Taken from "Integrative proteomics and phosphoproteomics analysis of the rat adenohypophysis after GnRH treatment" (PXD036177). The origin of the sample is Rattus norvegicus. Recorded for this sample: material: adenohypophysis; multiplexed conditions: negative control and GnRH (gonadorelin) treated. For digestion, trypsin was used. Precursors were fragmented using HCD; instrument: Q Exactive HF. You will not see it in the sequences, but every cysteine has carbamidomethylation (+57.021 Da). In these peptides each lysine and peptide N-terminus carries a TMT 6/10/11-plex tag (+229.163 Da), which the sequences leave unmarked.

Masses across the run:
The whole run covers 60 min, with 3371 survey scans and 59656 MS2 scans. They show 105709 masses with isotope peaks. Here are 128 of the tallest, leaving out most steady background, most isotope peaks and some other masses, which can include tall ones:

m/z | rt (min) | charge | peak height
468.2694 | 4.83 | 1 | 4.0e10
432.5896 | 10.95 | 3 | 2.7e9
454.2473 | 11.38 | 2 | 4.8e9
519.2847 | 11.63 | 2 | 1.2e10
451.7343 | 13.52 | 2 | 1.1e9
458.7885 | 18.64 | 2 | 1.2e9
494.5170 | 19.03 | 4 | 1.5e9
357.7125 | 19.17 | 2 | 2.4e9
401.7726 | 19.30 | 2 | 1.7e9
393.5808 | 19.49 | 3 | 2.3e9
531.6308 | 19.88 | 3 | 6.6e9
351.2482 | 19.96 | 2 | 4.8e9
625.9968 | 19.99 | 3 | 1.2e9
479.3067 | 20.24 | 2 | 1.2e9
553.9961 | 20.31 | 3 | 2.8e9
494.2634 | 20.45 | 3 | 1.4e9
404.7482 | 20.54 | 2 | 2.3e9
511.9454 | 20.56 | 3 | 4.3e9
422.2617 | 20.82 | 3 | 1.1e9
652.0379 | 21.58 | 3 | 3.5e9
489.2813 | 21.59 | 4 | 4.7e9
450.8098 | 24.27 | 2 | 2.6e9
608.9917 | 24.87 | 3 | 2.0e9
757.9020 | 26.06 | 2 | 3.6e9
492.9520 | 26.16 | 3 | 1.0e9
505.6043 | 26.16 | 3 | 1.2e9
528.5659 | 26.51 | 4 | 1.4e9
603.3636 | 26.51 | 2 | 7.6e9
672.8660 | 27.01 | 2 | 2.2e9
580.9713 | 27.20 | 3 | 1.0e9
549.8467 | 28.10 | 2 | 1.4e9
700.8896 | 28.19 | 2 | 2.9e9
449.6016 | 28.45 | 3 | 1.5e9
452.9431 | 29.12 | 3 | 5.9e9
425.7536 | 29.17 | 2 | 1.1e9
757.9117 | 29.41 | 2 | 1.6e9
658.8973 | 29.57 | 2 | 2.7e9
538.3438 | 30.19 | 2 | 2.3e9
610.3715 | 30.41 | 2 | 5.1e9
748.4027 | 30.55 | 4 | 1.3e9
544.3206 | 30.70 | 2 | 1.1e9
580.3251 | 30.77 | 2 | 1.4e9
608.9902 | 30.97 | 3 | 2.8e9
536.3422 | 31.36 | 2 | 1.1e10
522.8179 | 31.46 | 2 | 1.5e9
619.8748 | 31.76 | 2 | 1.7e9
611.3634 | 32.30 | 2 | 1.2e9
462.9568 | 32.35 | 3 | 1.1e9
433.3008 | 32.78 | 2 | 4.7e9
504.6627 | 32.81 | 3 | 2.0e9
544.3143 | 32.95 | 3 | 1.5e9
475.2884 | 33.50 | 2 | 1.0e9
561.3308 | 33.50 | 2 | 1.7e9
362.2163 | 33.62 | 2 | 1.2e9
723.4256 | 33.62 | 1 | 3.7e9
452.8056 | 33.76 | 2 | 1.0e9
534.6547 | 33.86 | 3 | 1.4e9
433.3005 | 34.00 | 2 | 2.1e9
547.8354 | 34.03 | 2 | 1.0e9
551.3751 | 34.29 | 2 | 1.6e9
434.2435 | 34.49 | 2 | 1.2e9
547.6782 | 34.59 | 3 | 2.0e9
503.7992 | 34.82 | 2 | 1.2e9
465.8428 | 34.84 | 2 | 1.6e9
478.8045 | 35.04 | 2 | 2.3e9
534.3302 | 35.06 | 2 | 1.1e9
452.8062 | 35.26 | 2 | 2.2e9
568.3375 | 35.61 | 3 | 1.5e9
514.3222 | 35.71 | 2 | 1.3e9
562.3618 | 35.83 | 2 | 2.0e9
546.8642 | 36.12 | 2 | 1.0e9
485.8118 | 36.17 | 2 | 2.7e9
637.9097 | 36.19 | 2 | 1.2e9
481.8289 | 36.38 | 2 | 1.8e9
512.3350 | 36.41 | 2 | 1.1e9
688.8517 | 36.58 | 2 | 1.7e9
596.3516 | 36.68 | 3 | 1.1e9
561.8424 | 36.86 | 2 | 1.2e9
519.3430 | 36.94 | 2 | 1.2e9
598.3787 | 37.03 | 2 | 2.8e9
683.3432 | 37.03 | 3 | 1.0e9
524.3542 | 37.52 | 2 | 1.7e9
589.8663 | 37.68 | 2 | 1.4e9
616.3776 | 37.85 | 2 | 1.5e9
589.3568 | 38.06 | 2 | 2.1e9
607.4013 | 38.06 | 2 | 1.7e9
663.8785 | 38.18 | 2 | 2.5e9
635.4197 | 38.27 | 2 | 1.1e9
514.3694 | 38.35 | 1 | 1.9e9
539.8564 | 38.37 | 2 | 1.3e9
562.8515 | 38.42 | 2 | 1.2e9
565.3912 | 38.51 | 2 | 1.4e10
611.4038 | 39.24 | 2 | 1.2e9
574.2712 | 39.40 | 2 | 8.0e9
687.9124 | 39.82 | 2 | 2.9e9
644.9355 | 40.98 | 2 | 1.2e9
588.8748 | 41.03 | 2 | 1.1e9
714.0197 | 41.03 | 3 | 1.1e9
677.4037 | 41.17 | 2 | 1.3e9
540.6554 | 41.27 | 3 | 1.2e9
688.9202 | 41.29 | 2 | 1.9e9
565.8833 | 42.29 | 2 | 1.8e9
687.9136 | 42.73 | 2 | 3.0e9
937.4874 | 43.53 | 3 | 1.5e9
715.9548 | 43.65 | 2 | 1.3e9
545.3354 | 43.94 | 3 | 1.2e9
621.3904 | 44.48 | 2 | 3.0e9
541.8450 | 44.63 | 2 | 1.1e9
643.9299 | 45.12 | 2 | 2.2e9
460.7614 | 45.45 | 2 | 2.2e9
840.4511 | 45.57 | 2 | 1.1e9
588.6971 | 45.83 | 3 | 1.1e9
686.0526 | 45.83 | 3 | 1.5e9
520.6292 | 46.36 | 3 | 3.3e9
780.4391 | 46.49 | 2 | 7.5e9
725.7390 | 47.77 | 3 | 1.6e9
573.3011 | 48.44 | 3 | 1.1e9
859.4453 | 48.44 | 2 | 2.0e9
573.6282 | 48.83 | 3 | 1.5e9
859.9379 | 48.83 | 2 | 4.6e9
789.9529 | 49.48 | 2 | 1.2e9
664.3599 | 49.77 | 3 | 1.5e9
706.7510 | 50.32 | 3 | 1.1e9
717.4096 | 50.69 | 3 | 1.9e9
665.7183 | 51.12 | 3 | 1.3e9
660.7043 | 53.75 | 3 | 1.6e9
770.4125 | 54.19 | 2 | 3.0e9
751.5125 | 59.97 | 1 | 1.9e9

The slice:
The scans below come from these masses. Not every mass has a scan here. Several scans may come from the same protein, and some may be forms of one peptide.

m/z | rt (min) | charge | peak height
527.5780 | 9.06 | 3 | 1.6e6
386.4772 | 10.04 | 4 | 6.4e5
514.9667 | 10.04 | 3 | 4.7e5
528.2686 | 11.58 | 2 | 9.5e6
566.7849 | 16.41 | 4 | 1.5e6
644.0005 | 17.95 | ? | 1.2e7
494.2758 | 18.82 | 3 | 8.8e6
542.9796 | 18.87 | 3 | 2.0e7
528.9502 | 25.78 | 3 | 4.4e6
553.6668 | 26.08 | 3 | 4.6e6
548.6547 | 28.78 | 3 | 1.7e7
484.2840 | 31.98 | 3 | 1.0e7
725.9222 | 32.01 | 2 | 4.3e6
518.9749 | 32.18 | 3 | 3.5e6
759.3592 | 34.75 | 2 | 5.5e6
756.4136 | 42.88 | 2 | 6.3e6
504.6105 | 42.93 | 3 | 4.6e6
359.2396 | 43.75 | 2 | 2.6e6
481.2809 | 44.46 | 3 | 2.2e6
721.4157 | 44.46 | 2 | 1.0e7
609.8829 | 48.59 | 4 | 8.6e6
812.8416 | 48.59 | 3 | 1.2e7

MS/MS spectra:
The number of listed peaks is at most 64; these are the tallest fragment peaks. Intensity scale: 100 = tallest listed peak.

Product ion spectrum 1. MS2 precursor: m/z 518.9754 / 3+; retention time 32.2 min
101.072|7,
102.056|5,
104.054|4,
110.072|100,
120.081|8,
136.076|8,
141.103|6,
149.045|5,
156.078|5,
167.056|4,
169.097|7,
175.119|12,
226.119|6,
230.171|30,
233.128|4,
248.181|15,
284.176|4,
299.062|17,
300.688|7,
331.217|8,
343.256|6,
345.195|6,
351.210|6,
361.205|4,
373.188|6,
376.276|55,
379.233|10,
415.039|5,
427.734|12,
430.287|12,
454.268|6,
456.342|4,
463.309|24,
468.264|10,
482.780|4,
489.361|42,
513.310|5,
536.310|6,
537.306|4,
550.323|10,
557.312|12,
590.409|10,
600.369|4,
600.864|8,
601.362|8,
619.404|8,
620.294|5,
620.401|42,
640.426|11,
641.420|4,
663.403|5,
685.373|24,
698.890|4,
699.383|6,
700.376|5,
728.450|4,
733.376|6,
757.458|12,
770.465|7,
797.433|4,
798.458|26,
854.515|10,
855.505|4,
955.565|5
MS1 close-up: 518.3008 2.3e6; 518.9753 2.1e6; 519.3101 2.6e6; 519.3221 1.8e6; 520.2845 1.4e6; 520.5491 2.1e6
Potential peptides:
1. TPEQLHMLK: 99%
Source protein: Zinc fingers and homeoboxes protein 1 (Zhx1, Q8R515)
What each peak is: imm(Q) 101.072, imm(E) 102.056, imm(M) 104.054, imm(H) 110.072, whole tag 230.171, b1 331.217, y1 376.276, y4++ 379.233, b6++ 468.264, y2 489.361, b3 557.312, y3 620.401, b4 685.373, y4 757.458, a5 770.465, b5 798.458

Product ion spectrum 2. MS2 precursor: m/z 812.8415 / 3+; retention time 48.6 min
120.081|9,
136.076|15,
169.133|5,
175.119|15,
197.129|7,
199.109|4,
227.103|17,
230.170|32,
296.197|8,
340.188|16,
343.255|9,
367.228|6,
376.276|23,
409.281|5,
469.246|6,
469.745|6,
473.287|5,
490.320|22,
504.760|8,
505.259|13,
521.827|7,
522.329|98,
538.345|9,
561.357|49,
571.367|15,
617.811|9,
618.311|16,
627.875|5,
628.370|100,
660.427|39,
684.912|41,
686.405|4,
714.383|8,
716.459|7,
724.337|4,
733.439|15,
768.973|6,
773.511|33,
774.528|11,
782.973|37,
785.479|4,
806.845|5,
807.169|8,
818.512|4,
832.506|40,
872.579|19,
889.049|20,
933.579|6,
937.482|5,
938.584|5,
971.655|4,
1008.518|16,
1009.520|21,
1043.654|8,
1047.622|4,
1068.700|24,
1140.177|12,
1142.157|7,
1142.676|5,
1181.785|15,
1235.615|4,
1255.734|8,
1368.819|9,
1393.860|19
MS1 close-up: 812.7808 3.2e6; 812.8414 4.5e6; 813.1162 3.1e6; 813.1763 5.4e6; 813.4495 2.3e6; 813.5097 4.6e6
Potential peptides:
1. LLDKDPDLPVVIVANK: 99%
Source protein: ADP-ribosylation factor like GTPase 10 (Arl10, A0A8I6AS90)
What each peak is: int PV-CO 169.133, int PV 197.129, whole tag 230.170, int PVV 296.197, b1 343.255, y1 376.276, int LPVV 409.281, y2 490.320, b5++ 522.329, y3 561.357, b3 571.367, b7++ 628.370, y4 660.427, b8++ 684.912, b9++ 733.439, y5 773.511, b10++ 782.973, prec-H2O+++ 806.845, prec-NH3+++ 807.169, b11++ 832.506, y6 872.579, b12++ 889.049, y13++ 933.579, b13++ 938.584, y7 971.655, b5 1043.654, y8 1068.700, y9 1181.785, b7 1255.734, b8 1368.819, y11 1393.860

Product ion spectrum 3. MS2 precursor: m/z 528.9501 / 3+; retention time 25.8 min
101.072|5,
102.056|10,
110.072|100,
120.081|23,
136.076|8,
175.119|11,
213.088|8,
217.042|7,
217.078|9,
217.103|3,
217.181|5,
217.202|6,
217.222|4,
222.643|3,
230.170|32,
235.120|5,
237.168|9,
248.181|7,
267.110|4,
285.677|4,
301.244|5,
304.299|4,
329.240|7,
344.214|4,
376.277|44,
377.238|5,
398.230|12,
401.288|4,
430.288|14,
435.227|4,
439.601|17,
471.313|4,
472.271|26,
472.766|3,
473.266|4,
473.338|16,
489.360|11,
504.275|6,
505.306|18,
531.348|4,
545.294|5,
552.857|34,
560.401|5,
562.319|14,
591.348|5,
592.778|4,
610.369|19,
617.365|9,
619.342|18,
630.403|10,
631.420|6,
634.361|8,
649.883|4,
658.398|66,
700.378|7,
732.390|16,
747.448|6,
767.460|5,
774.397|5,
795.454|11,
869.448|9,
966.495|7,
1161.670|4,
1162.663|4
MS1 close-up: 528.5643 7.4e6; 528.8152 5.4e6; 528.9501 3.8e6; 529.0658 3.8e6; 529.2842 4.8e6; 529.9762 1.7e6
Potential peptides:
1. NQFPHDSEIIR: 99%
Source protein: Zinc fingers and homeoboxes protein 1 (Zhx1, Q8R515)
What each peak is: imm(Q) 101.072, imm(E) 102.056, imm(H) 110.072, imm(F) 120.081, y1 175.119, whole tag 230.170, b1 344.214, y3 401.288, y7++ 435.227, b2 472.271, a3 591.348, b8++ 592.778, y5 617.365, b3 619.342, y6 732.390, y7 869.448, y8 966.495
Probably co-isolated: VTVEHPDKLEEK/4 at m/z 528.56, with y1 376.277, b2 430.288, y3 634.361, b4 658.398, y4 747.448, b5 795.454

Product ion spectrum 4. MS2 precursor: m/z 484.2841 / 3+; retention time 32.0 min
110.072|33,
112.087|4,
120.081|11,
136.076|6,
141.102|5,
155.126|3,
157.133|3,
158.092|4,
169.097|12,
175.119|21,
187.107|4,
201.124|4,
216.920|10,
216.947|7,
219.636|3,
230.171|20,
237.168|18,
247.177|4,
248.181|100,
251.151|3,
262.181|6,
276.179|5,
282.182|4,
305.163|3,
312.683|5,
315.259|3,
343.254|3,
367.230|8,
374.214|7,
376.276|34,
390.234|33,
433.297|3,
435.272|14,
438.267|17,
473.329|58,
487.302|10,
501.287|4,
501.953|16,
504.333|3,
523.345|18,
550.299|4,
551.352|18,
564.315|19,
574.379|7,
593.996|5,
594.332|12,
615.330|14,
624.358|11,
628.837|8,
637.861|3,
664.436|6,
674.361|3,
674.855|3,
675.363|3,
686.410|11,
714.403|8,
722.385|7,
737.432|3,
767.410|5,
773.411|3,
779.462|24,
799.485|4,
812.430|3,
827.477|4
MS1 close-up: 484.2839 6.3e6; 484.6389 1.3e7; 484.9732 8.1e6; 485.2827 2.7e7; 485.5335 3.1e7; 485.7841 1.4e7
Potential peptides:
1. VGDNVLHLAQR: 99%
Source protein: Ferredoxin-2, mitochondrial (Fdx2, A6JNN6)
What each peak is: imm(H) 110.072, imm(R-NH3) 112.087, y1-NH3 158.092, y1 175.119, whole tag 230.171, y5++ 312.683, y3 374.214, y4 487.302, b3 501.287, b4 615.330, y5 624.358, b5 714.403, y6 737.432, a6 799.485, b6 827.477
Probably co-isolated: HALLDVTPK/3 at m/z 484.64, with y1 376.276, b2 438.267, y2 473.329, b3 551.352, y3 574.379, b4 664.436, b5 779.462

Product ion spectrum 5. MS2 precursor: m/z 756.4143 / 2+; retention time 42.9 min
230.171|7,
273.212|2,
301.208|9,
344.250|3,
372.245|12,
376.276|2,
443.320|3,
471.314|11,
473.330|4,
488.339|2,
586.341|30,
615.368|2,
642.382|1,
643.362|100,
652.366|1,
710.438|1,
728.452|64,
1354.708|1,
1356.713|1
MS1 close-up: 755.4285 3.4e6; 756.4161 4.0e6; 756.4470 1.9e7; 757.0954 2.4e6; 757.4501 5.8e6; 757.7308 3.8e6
Potential peptides:
1. FELEEMQK: 60%
2. AADVNFCQK at M+1: 15%
The fragments do not clearly separate these candidates.
Source protein: Tripartite motif-containing 66 (Trim66, F1M6Z0), if the peptide is right
What each peak is for the leading candidate: whole tag 230.171, y1 376.276

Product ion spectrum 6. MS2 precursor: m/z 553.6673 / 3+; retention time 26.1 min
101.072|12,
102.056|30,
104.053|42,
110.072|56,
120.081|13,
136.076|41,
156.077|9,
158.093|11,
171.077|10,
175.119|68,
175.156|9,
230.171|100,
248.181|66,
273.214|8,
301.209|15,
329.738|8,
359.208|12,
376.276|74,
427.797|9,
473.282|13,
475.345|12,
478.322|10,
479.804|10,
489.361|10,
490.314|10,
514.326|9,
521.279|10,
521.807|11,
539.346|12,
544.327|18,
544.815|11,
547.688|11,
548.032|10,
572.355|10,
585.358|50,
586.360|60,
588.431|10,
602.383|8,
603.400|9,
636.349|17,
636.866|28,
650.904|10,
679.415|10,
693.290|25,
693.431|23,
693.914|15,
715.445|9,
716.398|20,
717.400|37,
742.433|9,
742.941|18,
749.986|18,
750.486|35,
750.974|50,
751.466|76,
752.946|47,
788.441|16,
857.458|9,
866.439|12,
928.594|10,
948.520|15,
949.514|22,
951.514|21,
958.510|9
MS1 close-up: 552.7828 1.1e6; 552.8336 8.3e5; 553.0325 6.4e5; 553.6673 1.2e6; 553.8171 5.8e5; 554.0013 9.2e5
Potential peptides:
1. ELKEEQGLVR: 90%
Source protein: rRNA-processing protein UTP23 homolog (Utp23, A0A8I6A8S2)
What each peak is: imm(Q) 101.072, imm(E) 102.056, y1-NH3 158.093, y1 175.119, whole tag 230.171, b1 359.208, b4++ 479.804, b5++ 544.327, y5 572.355, b7++ 636.866, y9++ 650.904, b9++ 742.941

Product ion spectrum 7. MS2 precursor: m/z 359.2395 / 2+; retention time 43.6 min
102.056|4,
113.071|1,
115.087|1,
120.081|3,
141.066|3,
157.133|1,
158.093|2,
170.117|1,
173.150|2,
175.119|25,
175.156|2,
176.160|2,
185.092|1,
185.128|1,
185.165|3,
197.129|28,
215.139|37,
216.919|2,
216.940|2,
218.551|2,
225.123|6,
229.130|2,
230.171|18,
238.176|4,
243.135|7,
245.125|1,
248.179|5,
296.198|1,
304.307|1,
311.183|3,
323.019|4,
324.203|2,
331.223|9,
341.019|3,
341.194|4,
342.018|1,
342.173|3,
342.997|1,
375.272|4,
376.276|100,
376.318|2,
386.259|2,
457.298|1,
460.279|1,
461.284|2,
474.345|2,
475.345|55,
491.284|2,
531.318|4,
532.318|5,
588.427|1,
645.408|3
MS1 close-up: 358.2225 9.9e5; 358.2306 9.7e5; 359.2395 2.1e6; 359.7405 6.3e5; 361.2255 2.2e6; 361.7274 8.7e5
Potential peptides: unidentified

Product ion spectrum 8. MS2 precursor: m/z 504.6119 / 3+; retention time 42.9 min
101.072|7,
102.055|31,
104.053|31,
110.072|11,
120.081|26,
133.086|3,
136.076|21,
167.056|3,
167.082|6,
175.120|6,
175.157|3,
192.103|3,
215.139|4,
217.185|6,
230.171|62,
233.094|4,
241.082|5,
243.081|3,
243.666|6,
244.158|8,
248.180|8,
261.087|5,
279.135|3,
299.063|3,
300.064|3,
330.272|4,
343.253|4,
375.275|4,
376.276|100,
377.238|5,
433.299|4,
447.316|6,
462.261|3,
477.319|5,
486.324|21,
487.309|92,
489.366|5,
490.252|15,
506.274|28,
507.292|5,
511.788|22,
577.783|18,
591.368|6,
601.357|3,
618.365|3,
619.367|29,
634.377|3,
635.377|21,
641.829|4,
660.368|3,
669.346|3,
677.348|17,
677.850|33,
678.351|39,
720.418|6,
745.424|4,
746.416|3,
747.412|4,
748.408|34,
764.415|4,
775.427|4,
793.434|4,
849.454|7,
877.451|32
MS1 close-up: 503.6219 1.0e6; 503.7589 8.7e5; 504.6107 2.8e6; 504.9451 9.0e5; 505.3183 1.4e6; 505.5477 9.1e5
Potential peptides:
1. FELEEMQK: 99%
Source protein: Tripartite motif-containing 66 (Trim66, F1M6Z0)
What each peak is: imm(Q) 101.072, imm(E) 102.055, imm(M) 104.053, imm(F) 120.081, whole tag 230.171, y2-NH3++ 244.158, y1 376.276, b1 377.238, y2-H2O 486.324, y2-NH3 487.309, b2 506.274, a3 591.368, b3-H2O 601.357, b3 619.367, y3 635.377, a4 720.418, y4-H2O 746.416, b4 748.408, y4 764.415, a5 849.454, b5 877.451

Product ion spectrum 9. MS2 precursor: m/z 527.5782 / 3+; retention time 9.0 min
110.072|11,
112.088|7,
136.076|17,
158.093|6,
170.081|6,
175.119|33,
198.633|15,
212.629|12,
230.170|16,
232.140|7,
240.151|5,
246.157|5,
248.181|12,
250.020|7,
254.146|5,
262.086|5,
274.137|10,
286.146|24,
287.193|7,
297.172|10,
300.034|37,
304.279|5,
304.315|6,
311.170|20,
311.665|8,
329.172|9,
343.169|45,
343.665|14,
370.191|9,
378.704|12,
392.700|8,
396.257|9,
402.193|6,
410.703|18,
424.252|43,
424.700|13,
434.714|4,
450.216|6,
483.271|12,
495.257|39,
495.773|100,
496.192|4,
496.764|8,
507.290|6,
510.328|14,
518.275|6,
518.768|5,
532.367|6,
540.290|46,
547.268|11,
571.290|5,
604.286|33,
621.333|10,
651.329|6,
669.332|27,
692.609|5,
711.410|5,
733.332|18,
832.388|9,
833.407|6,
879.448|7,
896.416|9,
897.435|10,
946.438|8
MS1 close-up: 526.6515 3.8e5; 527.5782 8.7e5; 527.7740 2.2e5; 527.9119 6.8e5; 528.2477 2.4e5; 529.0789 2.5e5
Potential peptides:
1. GHM[+15.9949]NYEGPGM[+15.9949]AR: 99%
Source protein: Serine/threonine-protein kinase WNK1 (Wnk1, Q9JIH7)
What each peak is: imm(H) 110.072, imm(R-NH3) 112.088, imm(Y) 136.076, y1-NH3 158.093, y1 175.119, b2++ 212.629, whole tag 230.170, y2 246.157, y5++ 274.137, b3++ 286.146, b1 287.193, b4++ 343.169, a2 396.257, b2 424.252, b5++ 424.700, y4 450.216, y5-CH4SO 483.271, b3-CH4SO 507.290, y6-CH4SO 540.290, y5 547.268, b3 571.290, y6 604.286, b4-CH4SO 621.333, y7-CH4SO 669.332, y7 733.332, y9-CH4SO 946.438

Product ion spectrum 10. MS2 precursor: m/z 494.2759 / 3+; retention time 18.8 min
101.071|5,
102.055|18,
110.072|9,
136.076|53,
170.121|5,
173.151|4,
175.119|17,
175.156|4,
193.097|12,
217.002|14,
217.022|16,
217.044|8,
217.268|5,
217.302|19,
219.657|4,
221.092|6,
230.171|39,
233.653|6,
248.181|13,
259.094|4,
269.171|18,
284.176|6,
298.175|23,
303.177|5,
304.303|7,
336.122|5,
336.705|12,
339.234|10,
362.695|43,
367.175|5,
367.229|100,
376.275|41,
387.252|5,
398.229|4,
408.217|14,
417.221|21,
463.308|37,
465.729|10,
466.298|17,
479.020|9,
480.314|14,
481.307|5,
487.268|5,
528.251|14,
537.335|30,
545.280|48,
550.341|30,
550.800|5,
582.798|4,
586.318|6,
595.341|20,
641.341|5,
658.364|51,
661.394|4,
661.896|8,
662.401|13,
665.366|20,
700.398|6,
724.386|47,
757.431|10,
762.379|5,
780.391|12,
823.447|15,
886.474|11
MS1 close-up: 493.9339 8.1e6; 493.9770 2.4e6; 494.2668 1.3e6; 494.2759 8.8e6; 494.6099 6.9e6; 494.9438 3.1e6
Potential peptides:
1. HVEEVLQNQR: 99%
Source protein: Tripartite motif-containing 66 (Trim66, F1M6Z0)
What each peak is: imm(Q) 101.071, imm(E) 102.055, imm(H) 110.072, y1 175.119, whole tag 230.171, b2++ 233.653, int EE 259.094, b3++ 298.175, y2 303.177, a1 339.234, b4++ 362.695, b1 367.229, y3 417.221, b2 466.298, y4-NH3 528.251, y4 545.280, b3 595.341, y5-NH3 641.341, y5 658.364, b4 724.386, y6 757.431, b5 823.447, y7 886.474

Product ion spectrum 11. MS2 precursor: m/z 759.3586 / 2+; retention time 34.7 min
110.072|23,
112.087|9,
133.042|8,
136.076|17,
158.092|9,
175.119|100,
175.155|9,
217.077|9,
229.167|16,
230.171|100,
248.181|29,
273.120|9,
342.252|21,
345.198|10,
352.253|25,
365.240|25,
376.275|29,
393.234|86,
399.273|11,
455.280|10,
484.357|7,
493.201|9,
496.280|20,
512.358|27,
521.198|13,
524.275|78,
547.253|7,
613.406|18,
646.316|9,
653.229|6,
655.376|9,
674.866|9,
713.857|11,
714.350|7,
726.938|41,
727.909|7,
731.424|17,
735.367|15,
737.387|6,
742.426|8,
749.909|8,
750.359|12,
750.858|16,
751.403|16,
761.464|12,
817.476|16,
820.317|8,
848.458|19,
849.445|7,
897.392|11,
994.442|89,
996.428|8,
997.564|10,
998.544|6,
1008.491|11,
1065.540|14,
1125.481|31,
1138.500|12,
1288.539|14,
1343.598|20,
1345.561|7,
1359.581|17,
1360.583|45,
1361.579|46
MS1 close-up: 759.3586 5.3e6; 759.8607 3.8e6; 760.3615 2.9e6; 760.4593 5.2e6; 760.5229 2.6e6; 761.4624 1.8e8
Potential peptides:
1. YMPGGLCGYDR: 99%
Source protein: SEC14-like protein 3 (Sec14l3, Q9Z1J8)
What each peak is: imm(R-NH3) 112.087, imm(C(cam)) 133.042, imm(Y) 136.076, y1-NH3 158.092, y1 175.119, whole tag 230.171, y2-NH3 273.120, a1 365.240, b1 393.234, y4-NH3 493.201, a2 496.280, b2 524.275, y5-NH3 653.229, b5 735.367, prec-H2O++ 750.359, prec-H2O++ 13C 750.858, b6 848.458, y8 897.392, y9 994.442, b7 1008.491, y10 1125.481, b10 1343.598

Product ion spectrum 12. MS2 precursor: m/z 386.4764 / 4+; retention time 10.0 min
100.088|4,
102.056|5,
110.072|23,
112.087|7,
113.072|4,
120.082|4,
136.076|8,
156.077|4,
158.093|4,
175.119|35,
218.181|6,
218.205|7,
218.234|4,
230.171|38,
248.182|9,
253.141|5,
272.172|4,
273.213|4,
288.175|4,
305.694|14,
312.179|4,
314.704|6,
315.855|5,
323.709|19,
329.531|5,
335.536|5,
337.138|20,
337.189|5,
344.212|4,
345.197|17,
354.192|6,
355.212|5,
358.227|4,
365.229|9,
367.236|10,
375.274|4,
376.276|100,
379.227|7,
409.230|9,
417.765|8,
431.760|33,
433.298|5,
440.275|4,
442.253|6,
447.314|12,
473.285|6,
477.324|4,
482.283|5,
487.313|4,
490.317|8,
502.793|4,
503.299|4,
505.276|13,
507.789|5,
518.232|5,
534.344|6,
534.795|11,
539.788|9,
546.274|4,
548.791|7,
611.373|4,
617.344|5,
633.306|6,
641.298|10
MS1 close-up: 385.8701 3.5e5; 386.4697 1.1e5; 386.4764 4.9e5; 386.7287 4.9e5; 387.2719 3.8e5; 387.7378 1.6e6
Potential peptides:
1. HRPLEM[+15.9949]SAK: 95%
Source protein: rRNA biogenesis protein RRP36 (Rrp36, D3ZDJ5)
What each peak is: imm(E) 102.056, imm(H) 110.072, imm(R-NH3) 112.087, whole tag 230.171, b5+++ 288.175, b6+++ 337.189, b4-H2O++ 358.227, y1 376.276, b5++ 431.760, y2 447.314, b6++ 505.276, y3 534.344, b7-H2O++ 539.788, b7++ 548.791

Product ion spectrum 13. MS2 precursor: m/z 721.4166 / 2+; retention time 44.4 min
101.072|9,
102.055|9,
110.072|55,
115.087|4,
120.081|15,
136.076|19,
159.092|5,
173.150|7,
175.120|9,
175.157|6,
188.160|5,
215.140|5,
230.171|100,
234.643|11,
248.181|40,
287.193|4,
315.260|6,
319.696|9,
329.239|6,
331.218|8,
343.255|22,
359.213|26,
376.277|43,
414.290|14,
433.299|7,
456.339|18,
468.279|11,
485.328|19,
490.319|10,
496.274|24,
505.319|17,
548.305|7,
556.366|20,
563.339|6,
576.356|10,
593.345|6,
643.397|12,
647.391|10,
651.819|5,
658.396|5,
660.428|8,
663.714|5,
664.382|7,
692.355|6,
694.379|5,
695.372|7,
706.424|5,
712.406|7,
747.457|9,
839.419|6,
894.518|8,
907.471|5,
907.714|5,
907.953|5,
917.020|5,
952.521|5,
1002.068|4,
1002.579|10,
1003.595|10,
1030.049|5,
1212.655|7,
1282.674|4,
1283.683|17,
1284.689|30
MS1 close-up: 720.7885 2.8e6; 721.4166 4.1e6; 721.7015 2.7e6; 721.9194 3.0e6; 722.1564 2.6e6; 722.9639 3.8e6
Potential peptides:
1. GGGFFSGLGGK: 99%
Source protein: Nucleoporin 214 (Nup214, D4ACK1)
What each peak is: imm(F) 120.081, whole tag 230.171, b1 287.193, y1 376.277, y2 433.299, y3 490.319, b4 548.305, y5-NH3 643.397, y5 660.428, b5 695.372, prec-H2O++ 712.406, y6 747.457, b7 839.419, y7 894.518, b8 952.521

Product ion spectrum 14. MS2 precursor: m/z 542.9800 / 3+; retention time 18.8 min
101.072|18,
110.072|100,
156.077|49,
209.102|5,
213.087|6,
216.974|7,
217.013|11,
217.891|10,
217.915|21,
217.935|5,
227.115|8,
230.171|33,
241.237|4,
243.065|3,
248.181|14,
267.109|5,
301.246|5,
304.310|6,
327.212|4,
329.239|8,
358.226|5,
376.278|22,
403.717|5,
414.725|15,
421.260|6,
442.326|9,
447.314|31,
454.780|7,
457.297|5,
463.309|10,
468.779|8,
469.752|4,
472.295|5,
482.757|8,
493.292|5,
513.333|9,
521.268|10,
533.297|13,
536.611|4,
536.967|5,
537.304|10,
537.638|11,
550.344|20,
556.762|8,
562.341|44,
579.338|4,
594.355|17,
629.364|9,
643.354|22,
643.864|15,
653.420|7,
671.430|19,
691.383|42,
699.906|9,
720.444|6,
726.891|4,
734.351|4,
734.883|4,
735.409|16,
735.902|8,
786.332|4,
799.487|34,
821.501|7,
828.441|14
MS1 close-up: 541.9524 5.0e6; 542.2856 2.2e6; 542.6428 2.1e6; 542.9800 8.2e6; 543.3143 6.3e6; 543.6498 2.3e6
Potential peptides:
1. VLTQQHEDAK: 99%
Source protein: Protein Shroom2 (Shroom2, Q7TP36)
What each peak is: imm(Q) 101.072, imm(H) 110.072, whole tag 230.171, int HE 267.109, a1 301.246, b1 329.239, y1 376.278, y5++ 414.725, b2 442.326, y2 447.314, b6++ 468.779, y6-H2O++ 469.752, b7++ 533.297, prec-NH3+++ 537.304, prec-NH3+++ 13C 537.638, y3 562.341, b4-H2O 653.420, b4 671.430, y4 691.383, b5 799.487, y5 828.441

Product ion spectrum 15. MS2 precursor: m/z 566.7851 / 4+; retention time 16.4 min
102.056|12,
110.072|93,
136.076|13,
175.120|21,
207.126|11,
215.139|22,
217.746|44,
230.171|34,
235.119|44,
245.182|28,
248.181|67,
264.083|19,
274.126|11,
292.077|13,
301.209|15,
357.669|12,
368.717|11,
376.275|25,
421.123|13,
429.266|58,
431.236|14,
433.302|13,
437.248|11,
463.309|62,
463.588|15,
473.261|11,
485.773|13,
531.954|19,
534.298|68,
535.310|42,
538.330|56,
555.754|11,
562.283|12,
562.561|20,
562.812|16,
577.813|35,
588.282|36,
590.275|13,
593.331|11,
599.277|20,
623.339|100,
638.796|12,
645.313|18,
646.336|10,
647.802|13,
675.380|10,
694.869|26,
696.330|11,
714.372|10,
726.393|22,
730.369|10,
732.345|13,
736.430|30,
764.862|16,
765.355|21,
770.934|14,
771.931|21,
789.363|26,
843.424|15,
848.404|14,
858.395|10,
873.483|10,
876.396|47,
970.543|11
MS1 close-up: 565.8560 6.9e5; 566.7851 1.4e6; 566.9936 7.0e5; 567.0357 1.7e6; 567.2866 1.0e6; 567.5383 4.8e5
Potential peptides:
1. GGEDGSGSPHSPPHLCSK: 99%
Source protein: Serine/threonine-protein kinase WNK1 (Wnk1, Q9JIH7)
What each peak is: imm(E) 102.056, imm(H) 110.072, int PH-CO 207.126, whole tag 230.171, int PH 235.119, int LC 274.126, y4++ 368.717, y1 376.275, y9+++ 431.236, y5++ 437.248, y2 463.309, y10+++ 463.588, b3 473.261, y6++ 485.773, y7++ 534.298, b10++ 555.754, prec-H2O++++ 562.283, y8++ 577.813, b4 588.282, b11-H2O++ 590.275, b11++ 599.277, y3 623.339, b12-H2O++ 638.796, b5 645.313, y9++ 646.336, b12++ 647.802, y10++ 694.869, b13++ 696.330, b6 732.345, y4 736.430, b14++ 764.862, b7 789.363, a8 848.404, b8-H2O 858.395, y5 873.483, b8 876.396, y6 970.543

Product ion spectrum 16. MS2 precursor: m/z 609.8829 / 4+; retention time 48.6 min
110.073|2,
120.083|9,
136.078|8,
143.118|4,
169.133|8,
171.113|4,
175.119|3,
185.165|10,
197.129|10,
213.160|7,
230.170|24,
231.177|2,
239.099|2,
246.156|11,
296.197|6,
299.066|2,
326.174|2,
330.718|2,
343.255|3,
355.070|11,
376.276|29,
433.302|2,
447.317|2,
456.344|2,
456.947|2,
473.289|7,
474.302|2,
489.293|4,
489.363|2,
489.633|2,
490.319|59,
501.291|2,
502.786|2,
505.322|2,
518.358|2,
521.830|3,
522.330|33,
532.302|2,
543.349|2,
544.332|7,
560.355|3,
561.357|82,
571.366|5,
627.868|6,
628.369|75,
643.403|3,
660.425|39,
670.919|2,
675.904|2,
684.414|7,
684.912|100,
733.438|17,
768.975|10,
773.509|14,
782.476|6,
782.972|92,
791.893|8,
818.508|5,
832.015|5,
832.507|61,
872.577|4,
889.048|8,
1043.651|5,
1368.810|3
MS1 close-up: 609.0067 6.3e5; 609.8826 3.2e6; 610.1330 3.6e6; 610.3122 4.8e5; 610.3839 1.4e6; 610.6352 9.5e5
The same neutral mass as scan 2, in a different charge state and at about the same time. Shared peaks include scan 2's b11++, b12++, y1, y2, y3, y4, y5 and y6.
Potential peptides:
1. LLDKDPDLPVVIVANK: 99%
Source protein: ADP-ribosylation factor like GTPase 10 (Arl10, A0A8I6AS90)
What each peak is: int VA-CO 143.118, int PV-CO 169.133, int VA 171.113, int VI-CO 185.165, int PV 197.129, int VI 213.160, whole tag 230.170, int PVV 296.197, int PDL 326.174, y4++ 330.718, b1 343.255, y1 376.276, b2 456.344, y2-NH3 473.289, y2 490.319, b5++ 522.330, y3-H2O 543.349, y3-NH3 544.332, y3 561.357, b3 571.366, b7++ 628.369, y4-NH3 643.403, y4 660.425, b8-H2O++ 675.904, b8++ 684.912, b9++ 733.438, y5 773.509, b10++ 782.972, b11++ 832.507, y6 872.577, b12++ 889.048, b5 1043.651, b8 1368.810

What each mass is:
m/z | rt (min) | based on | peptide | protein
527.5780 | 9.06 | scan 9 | GHM[+15.9949]NYEGPGM[+15.9949]AR | Wnk1
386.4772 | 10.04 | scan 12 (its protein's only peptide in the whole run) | HRPLEM[+15.9949]SAK | Rrp36 (rests on one peptide)
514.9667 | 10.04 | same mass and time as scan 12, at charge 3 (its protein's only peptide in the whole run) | HRPLEM[+15.9949]SAK | Rrp36 (rests on one peptide)
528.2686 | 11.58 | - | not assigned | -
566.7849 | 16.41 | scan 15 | GGEDGSGSPHSPPHLCSK | Wnk1
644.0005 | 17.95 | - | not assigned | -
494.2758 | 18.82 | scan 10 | HVEEVLQNQR | Trim66
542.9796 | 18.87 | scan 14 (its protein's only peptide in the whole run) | VLTQQHEDAK | Shroom2 (rests on one peptide)
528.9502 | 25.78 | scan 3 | NQFPHDSEIIR | Zhx1
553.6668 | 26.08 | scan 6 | ELKEEQGLVR | Utp23
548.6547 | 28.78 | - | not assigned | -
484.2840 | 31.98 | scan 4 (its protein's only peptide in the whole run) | VGDNVLHLAQR | Fdx2 (rests on one peptide)
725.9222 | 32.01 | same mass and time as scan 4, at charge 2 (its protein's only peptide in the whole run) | VGDNVLHLAQR | Fdx2 (rests on one peptide)
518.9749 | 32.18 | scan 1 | TPEQLHMLK | Zhx1
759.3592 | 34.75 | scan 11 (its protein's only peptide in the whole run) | YMPGGLCGYDR | Sec14l3 (rests on one peptide)
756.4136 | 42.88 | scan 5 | FELEEMQK (uncertain) | Trim66, if the peptide is right
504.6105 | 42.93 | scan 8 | FELEEMQK | Trim66
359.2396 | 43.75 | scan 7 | not assigned | -
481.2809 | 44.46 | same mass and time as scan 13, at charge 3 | GGGFFSGLGGK | Nup214
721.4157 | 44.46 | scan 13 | GGGFFSGLGGK | Nup214
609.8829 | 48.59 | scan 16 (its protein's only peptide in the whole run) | LLDKDPDLPVVIVANK | Arl10 (rests on one peptide)
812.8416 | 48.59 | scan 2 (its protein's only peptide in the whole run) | LLDKDPDLPVVIVANK | Arl10 (rests on one peptide)

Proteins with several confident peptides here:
- Scans 1 and 3: 2 peptides of Zinc fingers and homeoboxes protein 1 (Zhx1, Q8R515). These scans cover residues 486-496 and 668-676 of its 873 residues.
- Scans 8 and 10: 2 peptides of Tripartite motif-containing 66 (Trim66, F1M6Z0). These scans cover residues 205-214 and 612-619 of its 1354 residues. Scan 5 may belong here too.
- Scans 9 and 15: 2 peptides of Serine/threonine-protein kinase WNK1 (Wnk1, Q9JIH7). These scans cover residues 1766-1783 and 2016-2027 of its 2126 residues.